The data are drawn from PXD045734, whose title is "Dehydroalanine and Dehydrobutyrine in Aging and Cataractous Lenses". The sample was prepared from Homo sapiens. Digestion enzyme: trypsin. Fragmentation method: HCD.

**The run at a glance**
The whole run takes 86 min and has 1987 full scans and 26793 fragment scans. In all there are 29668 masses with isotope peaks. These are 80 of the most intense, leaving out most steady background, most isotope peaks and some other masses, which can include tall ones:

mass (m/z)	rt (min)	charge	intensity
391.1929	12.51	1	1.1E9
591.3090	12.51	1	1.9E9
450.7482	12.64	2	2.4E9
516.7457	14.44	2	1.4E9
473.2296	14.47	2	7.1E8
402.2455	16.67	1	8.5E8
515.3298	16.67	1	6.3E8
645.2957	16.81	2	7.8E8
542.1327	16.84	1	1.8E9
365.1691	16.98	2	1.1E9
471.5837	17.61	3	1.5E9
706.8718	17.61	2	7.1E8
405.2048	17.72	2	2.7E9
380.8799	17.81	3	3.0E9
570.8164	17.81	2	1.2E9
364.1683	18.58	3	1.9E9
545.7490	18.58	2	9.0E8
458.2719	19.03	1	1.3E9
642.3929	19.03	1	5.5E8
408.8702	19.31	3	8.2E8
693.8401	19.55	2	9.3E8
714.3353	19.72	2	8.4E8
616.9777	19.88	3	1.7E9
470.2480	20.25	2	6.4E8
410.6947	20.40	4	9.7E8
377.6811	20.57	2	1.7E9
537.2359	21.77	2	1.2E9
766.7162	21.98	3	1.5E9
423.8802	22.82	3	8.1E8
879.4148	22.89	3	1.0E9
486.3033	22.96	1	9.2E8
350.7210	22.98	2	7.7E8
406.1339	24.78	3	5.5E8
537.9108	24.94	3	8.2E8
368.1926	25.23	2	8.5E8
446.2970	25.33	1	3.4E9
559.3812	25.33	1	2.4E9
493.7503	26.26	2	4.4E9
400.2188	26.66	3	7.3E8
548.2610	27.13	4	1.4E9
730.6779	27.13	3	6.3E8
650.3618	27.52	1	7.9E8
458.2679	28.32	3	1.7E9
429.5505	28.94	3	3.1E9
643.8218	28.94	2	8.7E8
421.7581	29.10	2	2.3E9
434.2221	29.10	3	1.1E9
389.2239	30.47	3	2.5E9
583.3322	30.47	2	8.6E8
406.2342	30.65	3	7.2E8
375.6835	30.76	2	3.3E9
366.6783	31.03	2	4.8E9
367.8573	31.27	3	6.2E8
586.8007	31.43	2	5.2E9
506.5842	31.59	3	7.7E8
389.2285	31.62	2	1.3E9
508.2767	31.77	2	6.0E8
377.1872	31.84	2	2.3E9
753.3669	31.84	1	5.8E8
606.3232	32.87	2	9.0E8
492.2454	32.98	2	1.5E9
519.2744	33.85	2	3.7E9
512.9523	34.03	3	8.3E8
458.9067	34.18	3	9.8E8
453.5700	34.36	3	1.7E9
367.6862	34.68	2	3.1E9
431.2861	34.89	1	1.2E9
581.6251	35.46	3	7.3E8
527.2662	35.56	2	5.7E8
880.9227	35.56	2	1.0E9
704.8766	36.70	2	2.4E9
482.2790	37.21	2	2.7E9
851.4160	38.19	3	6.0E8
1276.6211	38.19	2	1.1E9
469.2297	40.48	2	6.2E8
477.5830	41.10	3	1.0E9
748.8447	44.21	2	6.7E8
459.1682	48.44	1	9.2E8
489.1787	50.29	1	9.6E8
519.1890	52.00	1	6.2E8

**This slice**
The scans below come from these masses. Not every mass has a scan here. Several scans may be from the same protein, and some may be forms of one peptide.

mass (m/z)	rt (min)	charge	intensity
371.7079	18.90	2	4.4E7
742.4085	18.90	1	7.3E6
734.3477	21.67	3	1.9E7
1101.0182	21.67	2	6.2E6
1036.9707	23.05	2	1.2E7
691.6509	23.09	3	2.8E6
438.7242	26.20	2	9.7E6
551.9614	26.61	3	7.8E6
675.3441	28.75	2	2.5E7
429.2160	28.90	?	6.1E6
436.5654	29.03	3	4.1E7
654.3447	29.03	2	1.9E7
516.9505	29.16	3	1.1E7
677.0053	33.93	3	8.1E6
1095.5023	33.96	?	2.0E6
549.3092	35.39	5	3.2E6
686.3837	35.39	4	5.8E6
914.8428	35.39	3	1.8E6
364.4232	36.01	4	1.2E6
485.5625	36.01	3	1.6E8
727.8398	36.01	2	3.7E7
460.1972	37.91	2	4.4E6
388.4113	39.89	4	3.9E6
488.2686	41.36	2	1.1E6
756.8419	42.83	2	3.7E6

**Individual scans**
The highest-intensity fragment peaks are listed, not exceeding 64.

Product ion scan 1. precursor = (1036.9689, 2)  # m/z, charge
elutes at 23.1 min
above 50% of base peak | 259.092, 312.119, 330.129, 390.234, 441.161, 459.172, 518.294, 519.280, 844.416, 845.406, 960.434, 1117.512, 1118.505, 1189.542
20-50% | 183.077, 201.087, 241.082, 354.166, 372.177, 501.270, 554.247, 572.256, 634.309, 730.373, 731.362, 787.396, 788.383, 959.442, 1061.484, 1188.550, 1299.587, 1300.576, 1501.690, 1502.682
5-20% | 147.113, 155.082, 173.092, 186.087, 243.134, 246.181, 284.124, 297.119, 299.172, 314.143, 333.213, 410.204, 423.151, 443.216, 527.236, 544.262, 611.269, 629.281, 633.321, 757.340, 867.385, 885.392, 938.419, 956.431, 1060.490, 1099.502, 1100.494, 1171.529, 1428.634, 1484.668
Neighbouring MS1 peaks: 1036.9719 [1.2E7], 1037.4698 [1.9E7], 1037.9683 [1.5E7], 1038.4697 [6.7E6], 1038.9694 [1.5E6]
Annotated peaks:
147.113  y1 +K
246.181  y2 +V
333.213  y3 +S
390.234  y4 +G
518.294  y5 +Q
633.321  y6 +D
730.373  y7 +P
787.396  y8 +G
844.416  y9 +G
959.442  y10 +N[Deamidated]
1060.490  y11 +T
1117.512  y12 +G
1188.550  y13 +A
1501.690  y16 +GQQ
201.087  b2 +EA
330.129  b3 +E
459.172  b4 +E
572.256  b5 +L
629.281  b6 +G
757.340  b7 +Q
885.392  b8 +Q
956.431  b9 +A
501.270  y5-NH3
1099.502  y12-H2O
1100.494  y12-NH3
1171.529  y13-NH3
1299.587  y14-NH3
1484.668  y16-NH3
183.077  b2-H2O
312.119  b3-H2O
441.161  b4-H2O
554.247  b5-H2O
611.269  b6-H2O
867.385  b8-H2O
938.419  b9-H2O
173.092  a2
544.262  a5
155.082  GP internal
186.087  GQ internal
241.082  EE-H2O internal
243.134  EL internal
259.092  EE internal
299.172  LGQ internal
314.143  GQQ internal
354.166  EEL-H2O internal
372.177  EEL internal
443.216  AEEL internal
1061.484  y11+i
1502.682  y16+i
Peptide: EAEELGQQAGTN[Deamidated]GGPDQGSVK, probability 99%
Protein: Gap junction alpha-8 protein (GJA8, P48165)

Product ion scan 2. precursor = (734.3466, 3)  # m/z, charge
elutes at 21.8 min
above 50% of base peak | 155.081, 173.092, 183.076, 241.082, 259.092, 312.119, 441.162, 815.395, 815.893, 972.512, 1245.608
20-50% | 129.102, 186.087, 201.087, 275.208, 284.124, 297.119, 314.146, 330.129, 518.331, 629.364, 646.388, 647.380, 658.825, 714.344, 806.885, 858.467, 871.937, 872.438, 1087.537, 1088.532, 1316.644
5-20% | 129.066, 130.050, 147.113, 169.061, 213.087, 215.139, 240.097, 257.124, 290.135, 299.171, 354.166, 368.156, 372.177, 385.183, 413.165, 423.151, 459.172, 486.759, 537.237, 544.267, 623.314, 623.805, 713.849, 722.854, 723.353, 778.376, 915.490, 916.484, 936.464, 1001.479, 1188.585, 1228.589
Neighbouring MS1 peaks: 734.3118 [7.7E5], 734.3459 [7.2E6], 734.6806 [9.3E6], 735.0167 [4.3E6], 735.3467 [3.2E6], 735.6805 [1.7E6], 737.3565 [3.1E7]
Compared with scan 1, this peptide measures about 128.09 Da heavier. Recurring here: scan 1's b2, b3, b4 and y1. Moved by the same mass: that scan's y4 to 518.331 (y5 here), y5 to 646.388 (y6 here), y7 to 858.467 (y8 here), y8 to 915.490 (y9 here), y9 to 972.512 (y10 here).
Annotated peaks:
147.113  y1 +K
275.208  y2 +K
518.331  y5 +GSV
646.388  y6 +Q
858.467  y8 +PD
915.490  y9 +G
972.512  y10 +G
486.759  y10(2+)
1087.537  y11 +N[Deamidated]
544.267  y11(2+)
1188.585  y12 +T
1245.608  y13 +G
1316.644  y14 +A
658.825  y14(2+)
722.854  y15(2+) +Q
815.395  y17(2+) +GQ
871.937  y18(2+) +L
936.464  y19(2+) +E
201.087  b2 +EA
330.129  b3 +E
459.172  b4 +E
129.102  y1-H2O
629.364  y6-NH3
1228.589  y13-NH3
713.849  y15-H2O(2+)
714.344  y15-NH3(2+)
778.376  y16-NH3(2+)
806.885  y17-NH3(2+)
183.076  b2-H2O
312.119  b3-H2O
441.162  b4-H2O
173.092  a2
129.066  AG internal
155.081  GP internal
186.087  GQ internal
213.087  PD internal
241.082  EE-H2O internal
257.124  QQ internal
259.092  EE internal
299.171  LGQ internal
314.146  GQQ internal
354.166  EEL-H2O internal
372.177  EEL internal
385.183  GQQA internal
723.353  y15(2+)+i
815.893  y17(2+)+i
872.438  y18(2+)+i
1088.532  y11+i
Peptide: EAEELGQQAGTN[Deamidated]GGPDQGSVKK, probability 99%
Protein: Gap junction alpha-8 protein (GJA8, P48165)

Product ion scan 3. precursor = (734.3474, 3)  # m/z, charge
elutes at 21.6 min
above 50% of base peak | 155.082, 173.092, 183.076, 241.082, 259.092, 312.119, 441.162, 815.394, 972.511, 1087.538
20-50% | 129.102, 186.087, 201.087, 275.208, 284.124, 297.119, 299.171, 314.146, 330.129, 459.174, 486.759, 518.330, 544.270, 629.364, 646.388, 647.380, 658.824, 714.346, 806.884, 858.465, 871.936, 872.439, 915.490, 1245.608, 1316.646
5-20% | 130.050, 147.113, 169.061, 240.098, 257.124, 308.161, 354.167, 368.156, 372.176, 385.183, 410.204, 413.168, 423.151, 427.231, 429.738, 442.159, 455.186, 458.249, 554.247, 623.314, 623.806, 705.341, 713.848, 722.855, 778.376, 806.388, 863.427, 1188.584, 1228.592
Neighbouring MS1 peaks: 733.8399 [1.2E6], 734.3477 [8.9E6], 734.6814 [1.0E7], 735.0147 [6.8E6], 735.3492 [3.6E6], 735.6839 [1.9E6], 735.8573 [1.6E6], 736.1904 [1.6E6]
Same precursor as scan 2 and at about the same time. The peaks in common include that scan's y11(2+), y12, y13, y14, y14(2+), y15(2+), y17(2+) and y18(2+).
Annotated peaks:
147.113  y1 +K
275.208  y2 +K
518.330  y5 +GSV
646.388  y6 +Q
858.465  y8 +PD
429.738  y8(2+)
915.490  y9 +G
458.249  y9(2+)
972.511  y10 +G
486.759  y10(2+)
1087.538  y11 +N[Deamidated]
544.270  y11(2+)
1188.584  y12 +T
1245.608  y13 +G
1316.646  y14 +A
658.824  y14(2+)
722.855  y15(2+) +Q
815.394  y17(2+) +GQ
871.936  y18(2+) +L
201.087  b2 +EA
330.129  b3 +E
459.174  b4 +E
129.102  y1-H2O
629.364  y6-NH3
713.848  y15-H2O(2+)
714.346  y15-NH3(2+)
778.376  y16-NH3(2+)
806.388  y17-H2O(2+)
806.884  y17-NH3(2+)
863.427  y18-NH3(2+)
183.076  b2-H2O
312.119  b3-H2O
441.162  b4-H2O
554.247  b5-H2O
173.092  a2
155.082  GP internal
186.087  GQ internal
241.082  EE-H2O internal
257.124  QQ internal
259.092  EE internal
299.171  LGQ internal
314.146  GQQ internal
354.167  EEL-H2O internal
372.176  EEL internal
385.183  GQQA internal
427.231  LGQQ internal
872.439  y18(2+)+i
Peptide: EAEELGQQAGTN[Deamidated]GGPDQGSVKK, probability 99%
Protein: Gap junction alpha-8 protein (GJA8, P48165)

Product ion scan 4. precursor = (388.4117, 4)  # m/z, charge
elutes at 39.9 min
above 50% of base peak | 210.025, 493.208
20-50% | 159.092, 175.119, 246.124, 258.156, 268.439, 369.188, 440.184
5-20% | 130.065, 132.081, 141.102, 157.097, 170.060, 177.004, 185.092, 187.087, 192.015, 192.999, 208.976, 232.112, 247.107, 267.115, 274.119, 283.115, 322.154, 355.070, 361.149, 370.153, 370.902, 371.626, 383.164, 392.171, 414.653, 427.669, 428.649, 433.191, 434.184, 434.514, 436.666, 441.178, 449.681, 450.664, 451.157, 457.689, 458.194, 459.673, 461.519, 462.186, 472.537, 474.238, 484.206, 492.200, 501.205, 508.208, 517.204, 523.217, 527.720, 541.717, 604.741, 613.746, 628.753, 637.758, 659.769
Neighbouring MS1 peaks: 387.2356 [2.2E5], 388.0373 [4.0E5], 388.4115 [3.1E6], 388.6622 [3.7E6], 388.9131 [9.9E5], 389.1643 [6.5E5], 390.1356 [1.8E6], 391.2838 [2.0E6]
Annotated peaks: no assignments
Peptide: unknown

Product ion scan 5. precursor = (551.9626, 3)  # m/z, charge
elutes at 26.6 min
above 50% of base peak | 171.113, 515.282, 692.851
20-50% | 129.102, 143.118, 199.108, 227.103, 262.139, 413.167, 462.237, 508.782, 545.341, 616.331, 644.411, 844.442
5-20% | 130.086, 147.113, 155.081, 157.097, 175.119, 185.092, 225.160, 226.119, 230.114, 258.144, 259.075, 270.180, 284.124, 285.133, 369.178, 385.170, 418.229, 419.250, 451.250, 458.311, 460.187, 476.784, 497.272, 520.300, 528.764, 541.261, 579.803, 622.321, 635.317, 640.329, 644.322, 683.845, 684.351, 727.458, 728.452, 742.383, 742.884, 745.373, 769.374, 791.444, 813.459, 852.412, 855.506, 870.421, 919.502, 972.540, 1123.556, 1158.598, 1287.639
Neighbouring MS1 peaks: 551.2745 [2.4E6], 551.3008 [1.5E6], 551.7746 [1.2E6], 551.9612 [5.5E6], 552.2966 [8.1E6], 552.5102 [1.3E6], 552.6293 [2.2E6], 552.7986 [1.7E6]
Annotated peaks:
147.113  y1 +K
262.139  y2 +D
418.229  y4 +GV
515.282  y5 +P
258.144  y5(2+)
616.331  y6 +T
745.373  y7 +E
844.442  y8 +V
972.540  y9 +K
1158.598  y11 +GE
579.803  y11(2+)
1287.639  y12 +E
644.322  y12(2+)
692.851  y13(2+) +P
462.237  y13(3+)
742.383  y14(2+) +V
171.113  b2 +VA
270.180  b3 +V
129.102  y1-H2O
130.086  y1-NH3
497.272  y5-H2O
635.317  y12-H2O(2+)
683.845  y13-H2O(2+)
143.118  a2
155.081  PG internal
157.097  GV internal
199.108  TP internal
227.103  PE internal
284.124  PEG internal
369.178  PGVD internal
385.170  ETPG internal
413.167  PEGE internal
541.261  PEGEK internal
640.329  PEGEKV internal
684.351  y13-H2O(2+)+i
742.884  y14(2+)+i
Peptide: VAVPEGEKVETPGVDK, probability 99%
Protein: Gap junction alpha-8 protein (GJA8, P48165)

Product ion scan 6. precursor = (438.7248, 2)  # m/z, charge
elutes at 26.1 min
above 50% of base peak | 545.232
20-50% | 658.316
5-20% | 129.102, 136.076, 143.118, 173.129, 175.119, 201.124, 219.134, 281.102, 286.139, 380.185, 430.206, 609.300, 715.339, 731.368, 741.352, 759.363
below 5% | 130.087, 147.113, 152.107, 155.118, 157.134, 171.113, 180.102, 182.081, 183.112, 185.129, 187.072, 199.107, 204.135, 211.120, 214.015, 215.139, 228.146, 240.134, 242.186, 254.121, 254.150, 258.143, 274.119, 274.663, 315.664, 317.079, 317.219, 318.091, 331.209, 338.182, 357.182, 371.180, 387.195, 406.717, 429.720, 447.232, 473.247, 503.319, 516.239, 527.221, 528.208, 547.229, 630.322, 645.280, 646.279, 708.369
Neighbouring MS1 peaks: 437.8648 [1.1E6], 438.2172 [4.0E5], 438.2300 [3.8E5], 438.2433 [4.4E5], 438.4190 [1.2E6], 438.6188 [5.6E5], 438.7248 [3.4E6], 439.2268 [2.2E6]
Annotated peaks:
219.134  y2 +TV
228.146  b2 +AR
430.206  b4 +SD
545.232  b5 +D
658.316  b6 +L
759.363  b7 +T
380.185  b7(2+)
201.124  y2-H2O
211.120  b2-NH3
527.221  b5-H2O
528.208  b5-NH3
741.352  b7-H2O
371.180  b7-H2O(2+)
630.322  a6
731.368  a7
429.720  parent-H2O(2+)
215.139  LT internal
318.091  SDD internal
Peptide: ARSDDLTV, probability 98%
Protein: Gap junction alpha-8 protein (GJA8, P48165)

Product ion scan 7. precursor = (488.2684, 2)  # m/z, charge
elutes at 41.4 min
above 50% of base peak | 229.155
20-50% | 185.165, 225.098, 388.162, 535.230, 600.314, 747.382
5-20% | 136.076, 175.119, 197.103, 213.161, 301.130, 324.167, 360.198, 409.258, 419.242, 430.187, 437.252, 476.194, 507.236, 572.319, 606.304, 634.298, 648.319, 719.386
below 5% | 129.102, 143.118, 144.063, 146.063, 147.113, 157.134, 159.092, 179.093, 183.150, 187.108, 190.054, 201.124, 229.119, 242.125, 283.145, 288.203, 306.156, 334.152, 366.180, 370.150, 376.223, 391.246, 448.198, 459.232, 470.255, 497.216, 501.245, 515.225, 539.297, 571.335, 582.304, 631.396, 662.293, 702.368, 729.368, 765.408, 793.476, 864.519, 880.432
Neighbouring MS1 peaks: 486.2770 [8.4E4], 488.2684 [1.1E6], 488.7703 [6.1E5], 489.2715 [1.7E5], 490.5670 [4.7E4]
Annotated peaks:
229.155  y2 +PL
376.223  y3 +F
213.161  b2 +IV
437.252  b4 +SH
600.314  b5 +Y
747.382  b6 +F
419.242  b4-H2O
582.304  b5-H2O
729.368  b6-H2O
185.165  a2
409.258  a4
572.319  a5
719.386  a6
187.108  VS internal
197.103  SH-CO internal
225.098  SH internal
301.130  HY internal
306.156  VSH-H2O internal
324.167  VSH internal
370.150  SHY-H2O internal
388.162  SHY internal
448.198  HYF internal
535.230  SHYF internal
136.076  Imm-Y
Peptide: IVSHYFPL, probability 90%
Protein: Gap junction alpha-8 protein (GJA8, P48165)

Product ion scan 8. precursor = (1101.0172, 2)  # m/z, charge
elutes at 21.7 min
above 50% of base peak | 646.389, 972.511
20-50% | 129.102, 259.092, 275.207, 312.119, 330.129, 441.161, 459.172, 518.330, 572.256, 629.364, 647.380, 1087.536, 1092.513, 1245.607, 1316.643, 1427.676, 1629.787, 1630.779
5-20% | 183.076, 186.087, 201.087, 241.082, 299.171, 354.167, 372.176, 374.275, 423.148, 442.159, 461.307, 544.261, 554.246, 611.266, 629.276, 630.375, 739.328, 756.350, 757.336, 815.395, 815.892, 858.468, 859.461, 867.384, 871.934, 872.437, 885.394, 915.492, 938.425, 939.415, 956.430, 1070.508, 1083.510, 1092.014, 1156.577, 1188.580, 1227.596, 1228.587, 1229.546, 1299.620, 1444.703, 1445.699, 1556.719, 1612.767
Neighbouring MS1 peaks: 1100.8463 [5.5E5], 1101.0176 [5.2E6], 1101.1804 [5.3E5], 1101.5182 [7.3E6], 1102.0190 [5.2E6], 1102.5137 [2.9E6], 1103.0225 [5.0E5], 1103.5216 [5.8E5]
The same neutral mass as scan 3, at another charge and at about the same time. Shared peaks include that scan's y9, y10, y11, y12, y13, y14, y17(2+) and y18(2+).
Annotated peaks:
275.207  y2 +KK
374.275  y3 +V
461.307  y4 +S
518.330  y5 +G
646.389  y6 +Q
858.468  y8 +PD
915.492  y9 +G
972.511  y10 +G
1087.536  y11 +N[Deamidated]
1188.580  y12 +T
1245.607  y13 +G
1316.643  y14 +A
1444.703  y15 +Q
1629.787  y17 +GQ
815.395  y17(2+)
871.934  y18(2+) +L
201.087  b2 +EA
330.129  b3 +E
459.172  b4 +E
572.256  b5 +L
629.276  b6 +G
757.336  b7 +Q
885.394  b8 +Q
956.430  b9 +A
129.102  y1-H2O
629.364  y6-NH3
1070.508  y11-NH3
1227.596  y13-H2O
1228.587  y13-NH3
1299.620  y14-NH3
1427.676  y15-NH3
1612.767  y17-NH3
183.076  b2-H2O
312.119  b3-H2O
441.161  b4-H2O
554.246  b5-H2O
611.266  b6-H2O
739.328  b7-H2O
867.384  b8-H2O
938.425  b9-H2O
544.261  a5
1092.014  parent-H2O(2+)
1092.513  parent-NH3(2+)
186.087  GQ internal
241.082  EE-H2O internal
259.092  EE internal
299.171  LGQ internal
354.167  EEL-H2O internal
372.176  EEL internal
815.892  y17(2+)+i
872.437  y18(2+)+i
1445.699  y15+i
1630.779  y17+i
Peptide: EAEELGQQAGTN[Deamidated]GGPDQGSVKK, probability 99%
Protein: Gap junction alpha-8 protein (GJA8, P48165)

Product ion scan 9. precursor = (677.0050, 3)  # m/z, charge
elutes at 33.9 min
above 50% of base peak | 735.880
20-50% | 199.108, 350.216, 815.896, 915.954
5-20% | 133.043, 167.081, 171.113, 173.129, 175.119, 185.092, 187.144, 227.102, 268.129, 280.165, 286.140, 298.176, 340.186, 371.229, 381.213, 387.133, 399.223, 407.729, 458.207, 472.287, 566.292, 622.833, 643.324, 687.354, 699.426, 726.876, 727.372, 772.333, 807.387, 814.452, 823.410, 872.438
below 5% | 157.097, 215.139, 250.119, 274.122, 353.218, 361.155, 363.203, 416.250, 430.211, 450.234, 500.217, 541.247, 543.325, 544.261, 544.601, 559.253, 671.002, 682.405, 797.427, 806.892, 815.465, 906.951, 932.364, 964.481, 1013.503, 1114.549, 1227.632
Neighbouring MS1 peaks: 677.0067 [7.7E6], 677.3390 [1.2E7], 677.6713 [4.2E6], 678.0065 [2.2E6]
Annotated peaks:
175.119  y1 +R
472.287  y4 +PLS
699.426  y6 +AR
350.216  y6(2+)
814.452  y7 +D
407.729  y7(2+)
566.292  y10(2+) +TTD
622.833  y11(2+) +L
687.354  y12(2+) +E
735.880  y13(2+) +P
815.896  y14(2+) +C[Carbamidomethyl]
872.438  y15(2+) +L
915.954  y16(2+) +S
964.481  y17(2+) +P
643.324  y17(3+)
199.108  b2 +TP
286.140  b3 +S
399.223  b4 +L
559.253  b5 +C[Carbamidomethyl]
682.405  y6-NH3
797.427  y7-NH3
1013.503  y9-NH3
1114.549  y10-NH3
1227.632  y11-NH3
726.876  y13-H2O(2+)
727.372  y13-NH3(2+)
806.892  y14-H2O(2+)
807.387  y14-NH3(2+)
906.951  y16-H2O(2+)
268.129  b3-H2O
381.213  b4-H2O
541.247  b5-H2O
171.113  a2
371.229  a4
671.002  parent-H2O(3+)
157.097  PS-CO internal
167.081  PS-H2O internal
185.092  PS internal
187.144  LT-CO internal
215.139  LT internal
227.102  PE internal
274.122  LC[Carbamidomethyl] internal
280.165  PSL-H2O internal
298.176  PSL internal
340.186  PEL internal
361.155  SLC[Carbamidomethyl] internal
387.133  C[Carbamidomethyl]PE internal
458.207  PSLC[Carbamidomethyl] internal
500.217  LC[Carbamidomethyl]PE internal
133.043  Imm-C(cam)
Peptide: TPSLC[Carbamidomethyl]PELTTDDARPLSR, probability 99%
Protein: Gap junction alpha-8 protein (GJA8, P48165)

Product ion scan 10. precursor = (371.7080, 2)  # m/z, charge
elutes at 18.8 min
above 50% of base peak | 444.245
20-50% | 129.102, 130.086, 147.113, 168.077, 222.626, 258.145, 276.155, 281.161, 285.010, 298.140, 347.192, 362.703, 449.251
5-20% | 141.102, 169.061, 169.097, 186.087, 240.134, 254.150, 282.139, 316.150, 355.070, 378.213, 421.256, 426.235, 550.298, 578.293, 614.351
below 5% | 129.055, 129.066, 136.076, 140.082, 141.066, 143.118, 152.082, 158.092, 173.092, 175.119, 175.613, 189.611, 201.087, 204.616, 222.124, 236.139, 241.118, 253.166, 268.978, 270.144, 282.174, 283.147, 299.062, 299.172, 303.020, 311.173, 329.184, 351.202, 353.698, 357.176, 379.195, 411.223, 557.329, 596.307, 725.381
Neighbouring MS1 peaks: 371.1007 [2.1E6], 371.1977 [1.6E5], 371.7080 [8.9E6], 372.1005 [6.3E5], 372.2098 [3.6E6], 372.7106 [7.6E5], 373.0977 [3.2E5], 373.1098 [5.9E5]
Annotated peaks:
147.113  y1 +K
276.155  y2 +E
347.192  y3 +A
444.245  y4 +P
222.626  y4(2+)
557.329  y5 +L
614.351  y6 +G
186.087  b2 +QG
299.172  b3 +L
596.307  b6 +PAE
129.102  y1-H2O
130.086  y1-NH3
258.145  y2-H2O
329.184  y3-H2O
426.235  y4-H2O
168.077  b2-H2O
169.061  b2-NH3
281.161  b3-H2O
378.213  b4-H2O
379.195  b4-NH3
449.251  b5-H2O
578.293  b6-H2O
158.092  a2
362.703  parent-H2O(2+)
141.102  PA-CO internal
169.097  PA internal
173.092  AE-CO internal
201.087  AE internal
298.140  PAE internal
411.223  LPAE internal
Peptide: QGLPAEK, probability 99%
Protein: Gap junction alpha-8 protein (GJA8, P48165)

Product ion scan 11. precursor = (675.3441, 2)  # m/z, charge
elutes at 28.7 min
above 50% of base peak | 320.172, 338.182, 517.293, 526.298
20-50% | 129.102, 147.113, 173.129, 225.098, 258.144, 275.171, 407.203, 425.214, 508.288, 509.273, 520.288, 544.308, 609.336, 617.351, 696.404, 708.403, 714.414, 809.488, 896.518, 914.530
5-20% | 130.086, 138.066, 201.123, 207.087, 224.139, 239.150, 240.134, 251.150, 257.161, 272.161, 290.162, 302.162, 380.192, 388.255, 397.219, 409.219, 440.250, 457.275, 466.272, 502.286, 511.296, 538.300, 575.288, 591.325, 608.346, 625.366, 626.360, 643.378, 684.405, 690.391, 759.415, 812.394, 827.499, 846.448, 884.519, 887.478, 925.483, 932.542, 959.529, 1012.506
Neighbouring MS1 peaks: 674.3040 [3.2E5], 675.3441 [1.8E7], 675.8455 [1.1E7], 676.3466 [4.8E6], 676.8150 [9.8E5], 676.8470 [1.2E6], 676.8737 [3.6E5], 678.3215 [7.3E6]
Annotated peaks:
147.113  y1 +K
275.171  y2 +Q
388.255  y3 +I
812.394  y7
925.483  y8 +I
1012.506  y9 +S
575.288  y10(2+) +H
201.123  b2 +SL
338.182  b3 +H
425.214  b4 +S
538.300  b5 +I
609.336  b6 +A
708.403  b7 +V
129.102  y1-H2O
130.086  y1-NH3
257.161  y2-H2O
258.144  y2-NH3
457.275  y4-H3PO4
544.308  y5-H3PO4
643.378  y6-H3PO4
714.414  y7-H3PO4
827.499  y8-H3PO4
914.530  y9-H3PO4
526.298  y10-H3PO4(2+)
320.172  b3-H2O
407.203  b4-H2O
520.288  b5-H2O
591.325  b6-H2O
690.391  b7-H2O
173.129  a2
397.219  a4
626.360  parent-H3PO4(2+)
207.087  HS-H2O internal
225.098  HS internal
251.150  LH internal
272.161  SIA internal
409.219  HSIA internal
Peptide: SLHSIAVSS[Phospho]IQK, probability 75%; SLHSIAVS[Phospho]SIQK, probability 20%
Protein: Gap junction alpha-8 protein (GJA8, P48165)

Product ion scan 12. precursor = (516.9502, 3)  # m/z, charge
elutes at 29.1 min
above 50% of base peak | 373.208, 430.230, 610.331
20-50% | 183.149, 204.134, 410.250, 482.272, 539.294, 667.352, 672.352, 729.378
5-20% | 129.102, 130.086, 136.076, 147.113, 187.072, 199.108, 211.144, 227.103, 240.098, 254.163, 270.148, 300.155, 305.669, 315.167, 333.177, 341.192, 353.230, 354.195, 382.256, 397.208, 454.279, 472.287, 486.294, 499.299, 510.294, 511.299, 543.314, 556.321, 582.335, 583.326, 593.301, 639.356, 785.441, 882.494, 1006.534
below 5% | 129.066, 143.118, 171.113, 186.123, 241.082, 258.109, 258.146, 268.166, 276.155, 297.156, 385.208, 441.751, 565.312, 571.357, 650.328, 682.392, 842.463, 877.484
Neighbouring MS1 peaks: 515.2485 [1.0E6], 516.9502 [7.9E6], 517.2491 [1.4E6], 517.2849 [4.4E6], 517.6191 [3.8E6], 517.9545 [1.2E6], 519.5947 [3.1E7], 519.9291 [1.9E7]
Annotated peaks:
147.113  y1 +K
333.177  y2 +E[Carbamidomethyl]
430.230  y3 +P
543.314  y4 +I
672.352  y5 +E
729.378  y6 +G
842.463  y7 +L
254.163  b2 +RP
353.230  b3 +V
482.272  b4 +E
610.331  b5 +Q
305.669  b5(2+)
354.195  b6(2+) +P
877.484  b8 +LG
1006.534  b9 +E
129.102  y1-H2O
130.086  y1-NH3
315.167  y2-H2O
593.301  b5-NH3
297.156  b5-NH3(2+)
454.279  a4
582.335  a5
143.118  LG-CO internal
171.113  LG internal
183.149  PL-CO internal
187.072  GE internal
211.144  PL internal
240.098  EQ-H2O internal
258.109  EQ internal
268.166  PLG internal
300.155  LGE internal
397.208  IPE[Carbamidomethyl] internal
510.294  PLGEI internal
Peptide: RPVEQPLGEIPE[Carbamidomethyl]K, probability 70%
Protein: Gap junction alpha-8 protein (GJA8, P48165), if the peptide is right

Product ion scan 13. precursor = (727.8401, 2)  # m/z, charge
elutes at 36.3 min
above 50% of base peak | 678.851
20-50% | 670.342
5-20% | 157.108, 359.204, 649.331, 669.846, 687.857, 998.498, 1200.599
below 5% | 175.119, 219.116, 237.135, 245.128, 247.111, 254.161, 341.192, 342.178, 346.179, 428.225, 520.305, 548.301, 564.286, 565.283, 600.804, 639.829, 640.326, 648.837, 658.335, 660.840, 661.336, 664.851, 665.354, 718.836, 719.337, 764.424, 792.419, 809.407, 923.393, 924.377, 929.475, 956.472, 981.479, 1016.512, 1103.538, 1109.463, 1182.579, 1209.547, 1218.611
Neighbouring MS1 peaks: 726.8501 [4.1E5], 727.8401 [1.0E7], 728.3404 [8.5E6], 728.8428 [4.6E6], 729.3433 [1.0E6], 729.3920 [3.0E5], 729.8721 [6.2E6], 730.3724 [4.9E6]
Annotated peaks:
175.119  y1 +R
359.204  y3 +PS
254.161  b2 +RP
548.301  b4 +FF
792.419  b6 +PF
929.475  b7 +H
157.108  y1-H2O
245.128  y2-NH3
341.192  y3-H2O
342.178  y3-NH3
428.225  y4-H3PO4
565.283  y5-H3PO4
809.407  y7-H3PO4
956.472  y8-H3PO4
1103.538  y9-H3PO4
1200.599  y10-H3PO4
600.804  y10-H3PO4(2+)
237.135  b2-NH3
998.498  b8-H3PO4
1182.579  b10-H3PO4
520.305  a4
764.424  a6
678.851  parent-H3PO4(2+)
718.836  parent-H2O(2+)
719.337  parent-H2O(2+)+i
Peptide: RPFFPFHS[Phospho]PSR, probability 99%
Protein: Alpha-crystallin B chain (CRYAB, P02511)

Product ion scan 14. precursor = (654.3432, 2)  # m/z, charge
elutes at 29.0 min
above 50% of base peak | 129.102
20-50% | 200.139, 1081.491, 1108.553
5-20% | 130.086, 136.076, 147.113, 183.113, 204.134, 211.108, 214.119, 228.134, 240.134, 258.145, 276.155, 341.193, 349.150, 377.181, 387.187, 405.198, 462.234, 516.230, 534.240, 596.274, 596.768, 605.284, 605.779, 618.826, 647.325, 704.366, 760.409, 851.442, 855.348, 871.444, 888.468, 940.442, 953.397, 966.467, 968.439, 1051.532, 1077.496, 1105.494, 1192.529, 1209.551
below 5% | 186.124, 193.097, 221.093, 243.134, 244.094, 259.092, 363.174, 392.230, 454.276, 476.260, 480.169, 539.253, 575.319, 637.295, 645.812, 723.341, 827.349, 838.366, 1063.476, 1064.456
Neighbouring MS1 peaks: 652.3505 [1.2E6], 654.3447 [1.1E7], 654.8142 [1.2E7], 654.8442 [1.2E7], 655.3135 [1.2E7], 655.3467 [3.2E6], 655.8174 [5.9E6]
Annotated peaks:
147.113  y1 +K
276.155  y2 +E
405.198  y3 +E
534.240  y4 +E
647.325  y5 +L
760.409  y6 +L
888.468  y7 +Q
1051.532  y8 +Y
1108.553  y9 +G
618.826  y10(2+) +K
200.139  b2 +AK
129.102  y1-H2O
130.086  y1-NH3
258.145  y2-H2O
387.187  y3-H2O
516.230  y4-H2O
871.444  y7-NH3
183.113  b2-NH3
240.134  b3-NH3
349.150  GYQ internal
462.234  GYQL internal
136.076  Imm-Y
Peptide: AKGYQLLEEEK, probability 99%
Protein: Gap junction alpha-8 protein (GJA8, P48165)

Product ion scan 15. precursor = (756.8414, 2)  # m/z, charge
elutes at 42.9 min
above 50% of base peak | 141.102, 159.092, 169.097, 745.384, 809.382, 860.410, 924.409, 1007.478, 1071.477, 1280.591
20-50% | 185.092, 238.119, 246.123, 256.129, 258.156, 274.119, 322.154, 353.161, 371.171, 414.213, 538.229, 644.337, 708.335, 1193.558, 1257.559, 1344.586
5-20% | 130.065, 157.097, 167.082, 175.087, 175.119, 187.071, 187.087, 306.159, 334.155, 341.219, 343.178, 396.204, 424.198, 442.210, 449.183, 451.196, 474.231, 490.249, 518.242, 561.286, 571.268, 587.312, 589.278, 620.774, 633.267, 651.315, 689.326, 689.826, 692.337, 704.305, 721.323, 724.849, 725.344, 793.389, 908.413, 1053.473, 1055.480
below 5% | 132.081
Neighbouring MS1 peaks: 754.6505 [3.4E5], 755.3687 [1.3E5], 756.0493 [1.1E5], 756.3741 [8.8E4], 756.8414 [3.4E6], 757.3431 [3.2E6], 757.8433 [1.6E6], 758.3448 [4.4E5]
Annotated peaks:
175.119  y1 +R
322.154  y2 +M[Oxidation]
451.196  y3 +E
538.229  y4 +S
651.315  y5 +L
708.335  y6 +G
809.382  y7 +T
924.409  y8 +D
1071.477  y9 +F
1257.559  y10 +W
1344.586  y11 +S
721.323  y12(2+) +P
169.097  b2 +AP
256.129  b3 +S
442.210  b4 +W
589.278  b5 +F
704.305  b6 +D
258.156  y2-CH4SO
474.231  y4-CH4SO
587.312  y5-CH4SO
644.337  y6-CH4SO
745.384  y7-CH4SO
860.410  y8-CH4SO
1007.478  y9-CH4SO
1053.473  y9-H2O
1193.558  y10-CH4SO
620.774  y10-NH3(2+)
1280.591  y11-CH4SO
689.326  y12-CH4SO(2+)
238.119  b3-H2O
424.198  b4-H2O
571.268  b5-H2O
141.102  a2
414.213  a4
561.286  a5
724.849  parent-CH4SO(2+)
157.097  PS-CO internal
167.082  PS-H2O internal
185.092  PS internal
246.123  SW-CO internal
274.119  SW internal
306.159  WF-CO internal
334.155  WF internal
353.161  PSW-H2O internal
371.171  PSW internal
449.183  WFD internal
518.242  PSWF internal
633.267  PSWFD internal
159.092  Imm-W
689.826  y12-CH4SO(2+)+i
Peptide: APSWFDTGLSEM[Oxidation]R, probability 99%
Protein: Alpha-crystallin B chain (CRYAB, P02511)

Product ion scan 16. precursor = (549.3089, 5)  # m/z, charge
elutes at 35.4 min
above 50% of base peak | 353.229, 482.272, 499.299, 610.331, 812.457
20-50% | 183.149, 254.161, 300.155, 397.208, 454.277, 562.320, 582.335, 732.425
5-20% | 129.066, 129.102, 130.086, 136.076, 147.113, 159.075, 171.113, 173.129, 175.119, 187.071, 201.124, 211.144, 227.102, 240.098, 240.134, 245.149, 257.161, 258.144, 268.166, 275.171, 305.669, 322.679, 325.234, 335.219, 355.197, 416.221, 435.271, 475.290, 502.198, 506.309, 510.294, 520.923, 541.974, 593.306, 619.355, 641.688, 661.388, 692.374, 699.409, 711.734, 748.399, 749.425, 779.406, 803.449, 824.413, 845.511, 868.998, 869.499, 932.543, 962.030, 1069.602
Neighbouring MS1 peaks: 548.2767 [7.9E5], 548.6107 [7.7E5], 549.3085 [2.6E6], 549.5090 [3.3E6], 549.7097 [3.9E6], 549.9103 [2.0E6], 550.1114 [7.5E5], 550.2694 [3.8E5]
Annotated peaks:
147.113  y1 +K
275.171  y2 +Q
475.290  y4 +SI
562.320  y5 +S
661.388  y6 +V
732.425  y7 +A
845.511  y8 +I
932.543  y9 +S
1069.602  y10 +H
699.409  y13(2+) +KSL
812.457  y15(2+) +PE
541.974  y15(3+)
868.998  y16(2+) +I
962.030  y18(2+) +GE
641.688  y18(3+)
711.734  y20(3+) +PL
254.161  b2 +RP
353.229  b3 +V
482.272  b4 +E
610.331  b5 +Q
305.669  b5(2+)
129.102  y1-H2O
130.086  y1-NH3
257.161  y2-H2O
258.144  y2-NH3
335.219  b3-H2O
593.306  b5-NH3
325.234  a3
454.277  a4
582.335  a5
159.075  GE-CO internal
171.113  LG internal
173.129  SL-CO internal
183.149  PL-CO internal
187.071  GE internal
201.124  SL internal
211.144  PL internal
227.102  PE internal
268.166  PLG internal
300.155  LGE internal
355.197  PEK internal
397.208  PLGE internal
510.294  PLGEI internal
692.374  PEKSLH internal
869.499  y16(2+)+i
Peptide: RPVEQPLGEIPEKSLHSIAVSSIQK, probability 99%
Protein: Gap junction alpha-8 protein (GJA8, P48165)

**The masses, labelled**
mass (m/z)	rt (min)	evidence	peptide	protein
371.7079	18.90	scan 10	QGLPAEK	GJA8
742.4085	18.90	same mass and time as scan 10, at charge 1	QGLPAEK	GJA8
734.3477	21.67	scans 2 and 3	EAEELGQQAGTN[Deamidated]GGPDQGSVKK	GJA8
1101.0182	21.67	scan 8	EAEELGQQAGTN[Deamidated]GGPDQGSVKK	GJA8
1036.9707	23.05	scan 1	EAEELGQQAGTN[Deamidated]GGPDQGSVK	GJA8
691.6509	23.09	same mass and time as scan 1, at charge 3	EAEELGQQAGTN[Deamidated]GGPDQGSVK	GJA8
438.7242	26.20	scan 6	ARSDDLTV	GJA8
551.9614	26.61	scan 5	VAVPEGEKVETPGVDK	GJA8
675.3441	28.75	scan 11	SLHSIAVSS[Phospho]IQK (site uncertain)	GJA8
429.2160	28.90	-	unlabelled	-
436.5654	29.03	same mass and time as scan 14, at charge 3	AKGYQLLEEEK	GJA8
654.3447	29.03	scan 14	AKGYQLLEEEK	GJA8
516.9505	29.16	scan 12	RPVEQPLGEIPE[Carbamidomethyl]K (uncertain)	GJA8, if the peptide is right
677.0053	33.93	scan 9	TPSLC[Carbamidomethyl]PELTTDDARPLSR	GJA8
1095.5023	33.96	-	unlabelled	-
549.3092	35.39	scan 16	RPVEQPLGEIPEKSLHSIAVSSIQK	GJA8
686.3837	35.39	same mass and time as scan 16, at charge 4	RPVEQPLGEIPEKSLHSIAVSSIQK	GJA8
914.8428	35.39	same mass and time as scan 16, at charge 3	RPVEQPLGEIPEKSLHSIAVSSIQK	GJA8
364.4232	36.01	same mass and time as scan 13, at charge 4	RPFFPFHS[Phospho]PSR	CRYAB
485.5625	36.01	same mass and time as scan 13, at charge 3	RPFFPFHS[Phospho]PSR	CRYAB
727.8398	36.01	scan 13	RPFFPFHS[Phospho]PSR	CRYAB
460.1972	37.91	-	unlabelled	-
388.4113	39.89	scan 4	unlabelled	-
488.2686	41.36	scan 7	IVSHYFPL	GJA8
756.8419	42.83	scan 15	APSWFDTGLSEM[Oxidation]R	CRYAB

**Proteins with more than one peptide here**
- Scans 1, 2, 3, 5, 6, 7, 8, 9, 10, 11, 14 and 16: 10 peptides of Gap junction alpha-8 protein (GJA8, P48165). These scans cover residues 110-131, 238-281, 364-379, 394-418 and 426-433 of its 433 residues. Scan 12 may belong here too.
- Scans 13 and 15: 2 peptides of Alpha-crystallin B chain (CRYAB, P02511). These scans cover residues 12-22 and 57-69 of its 175 residues.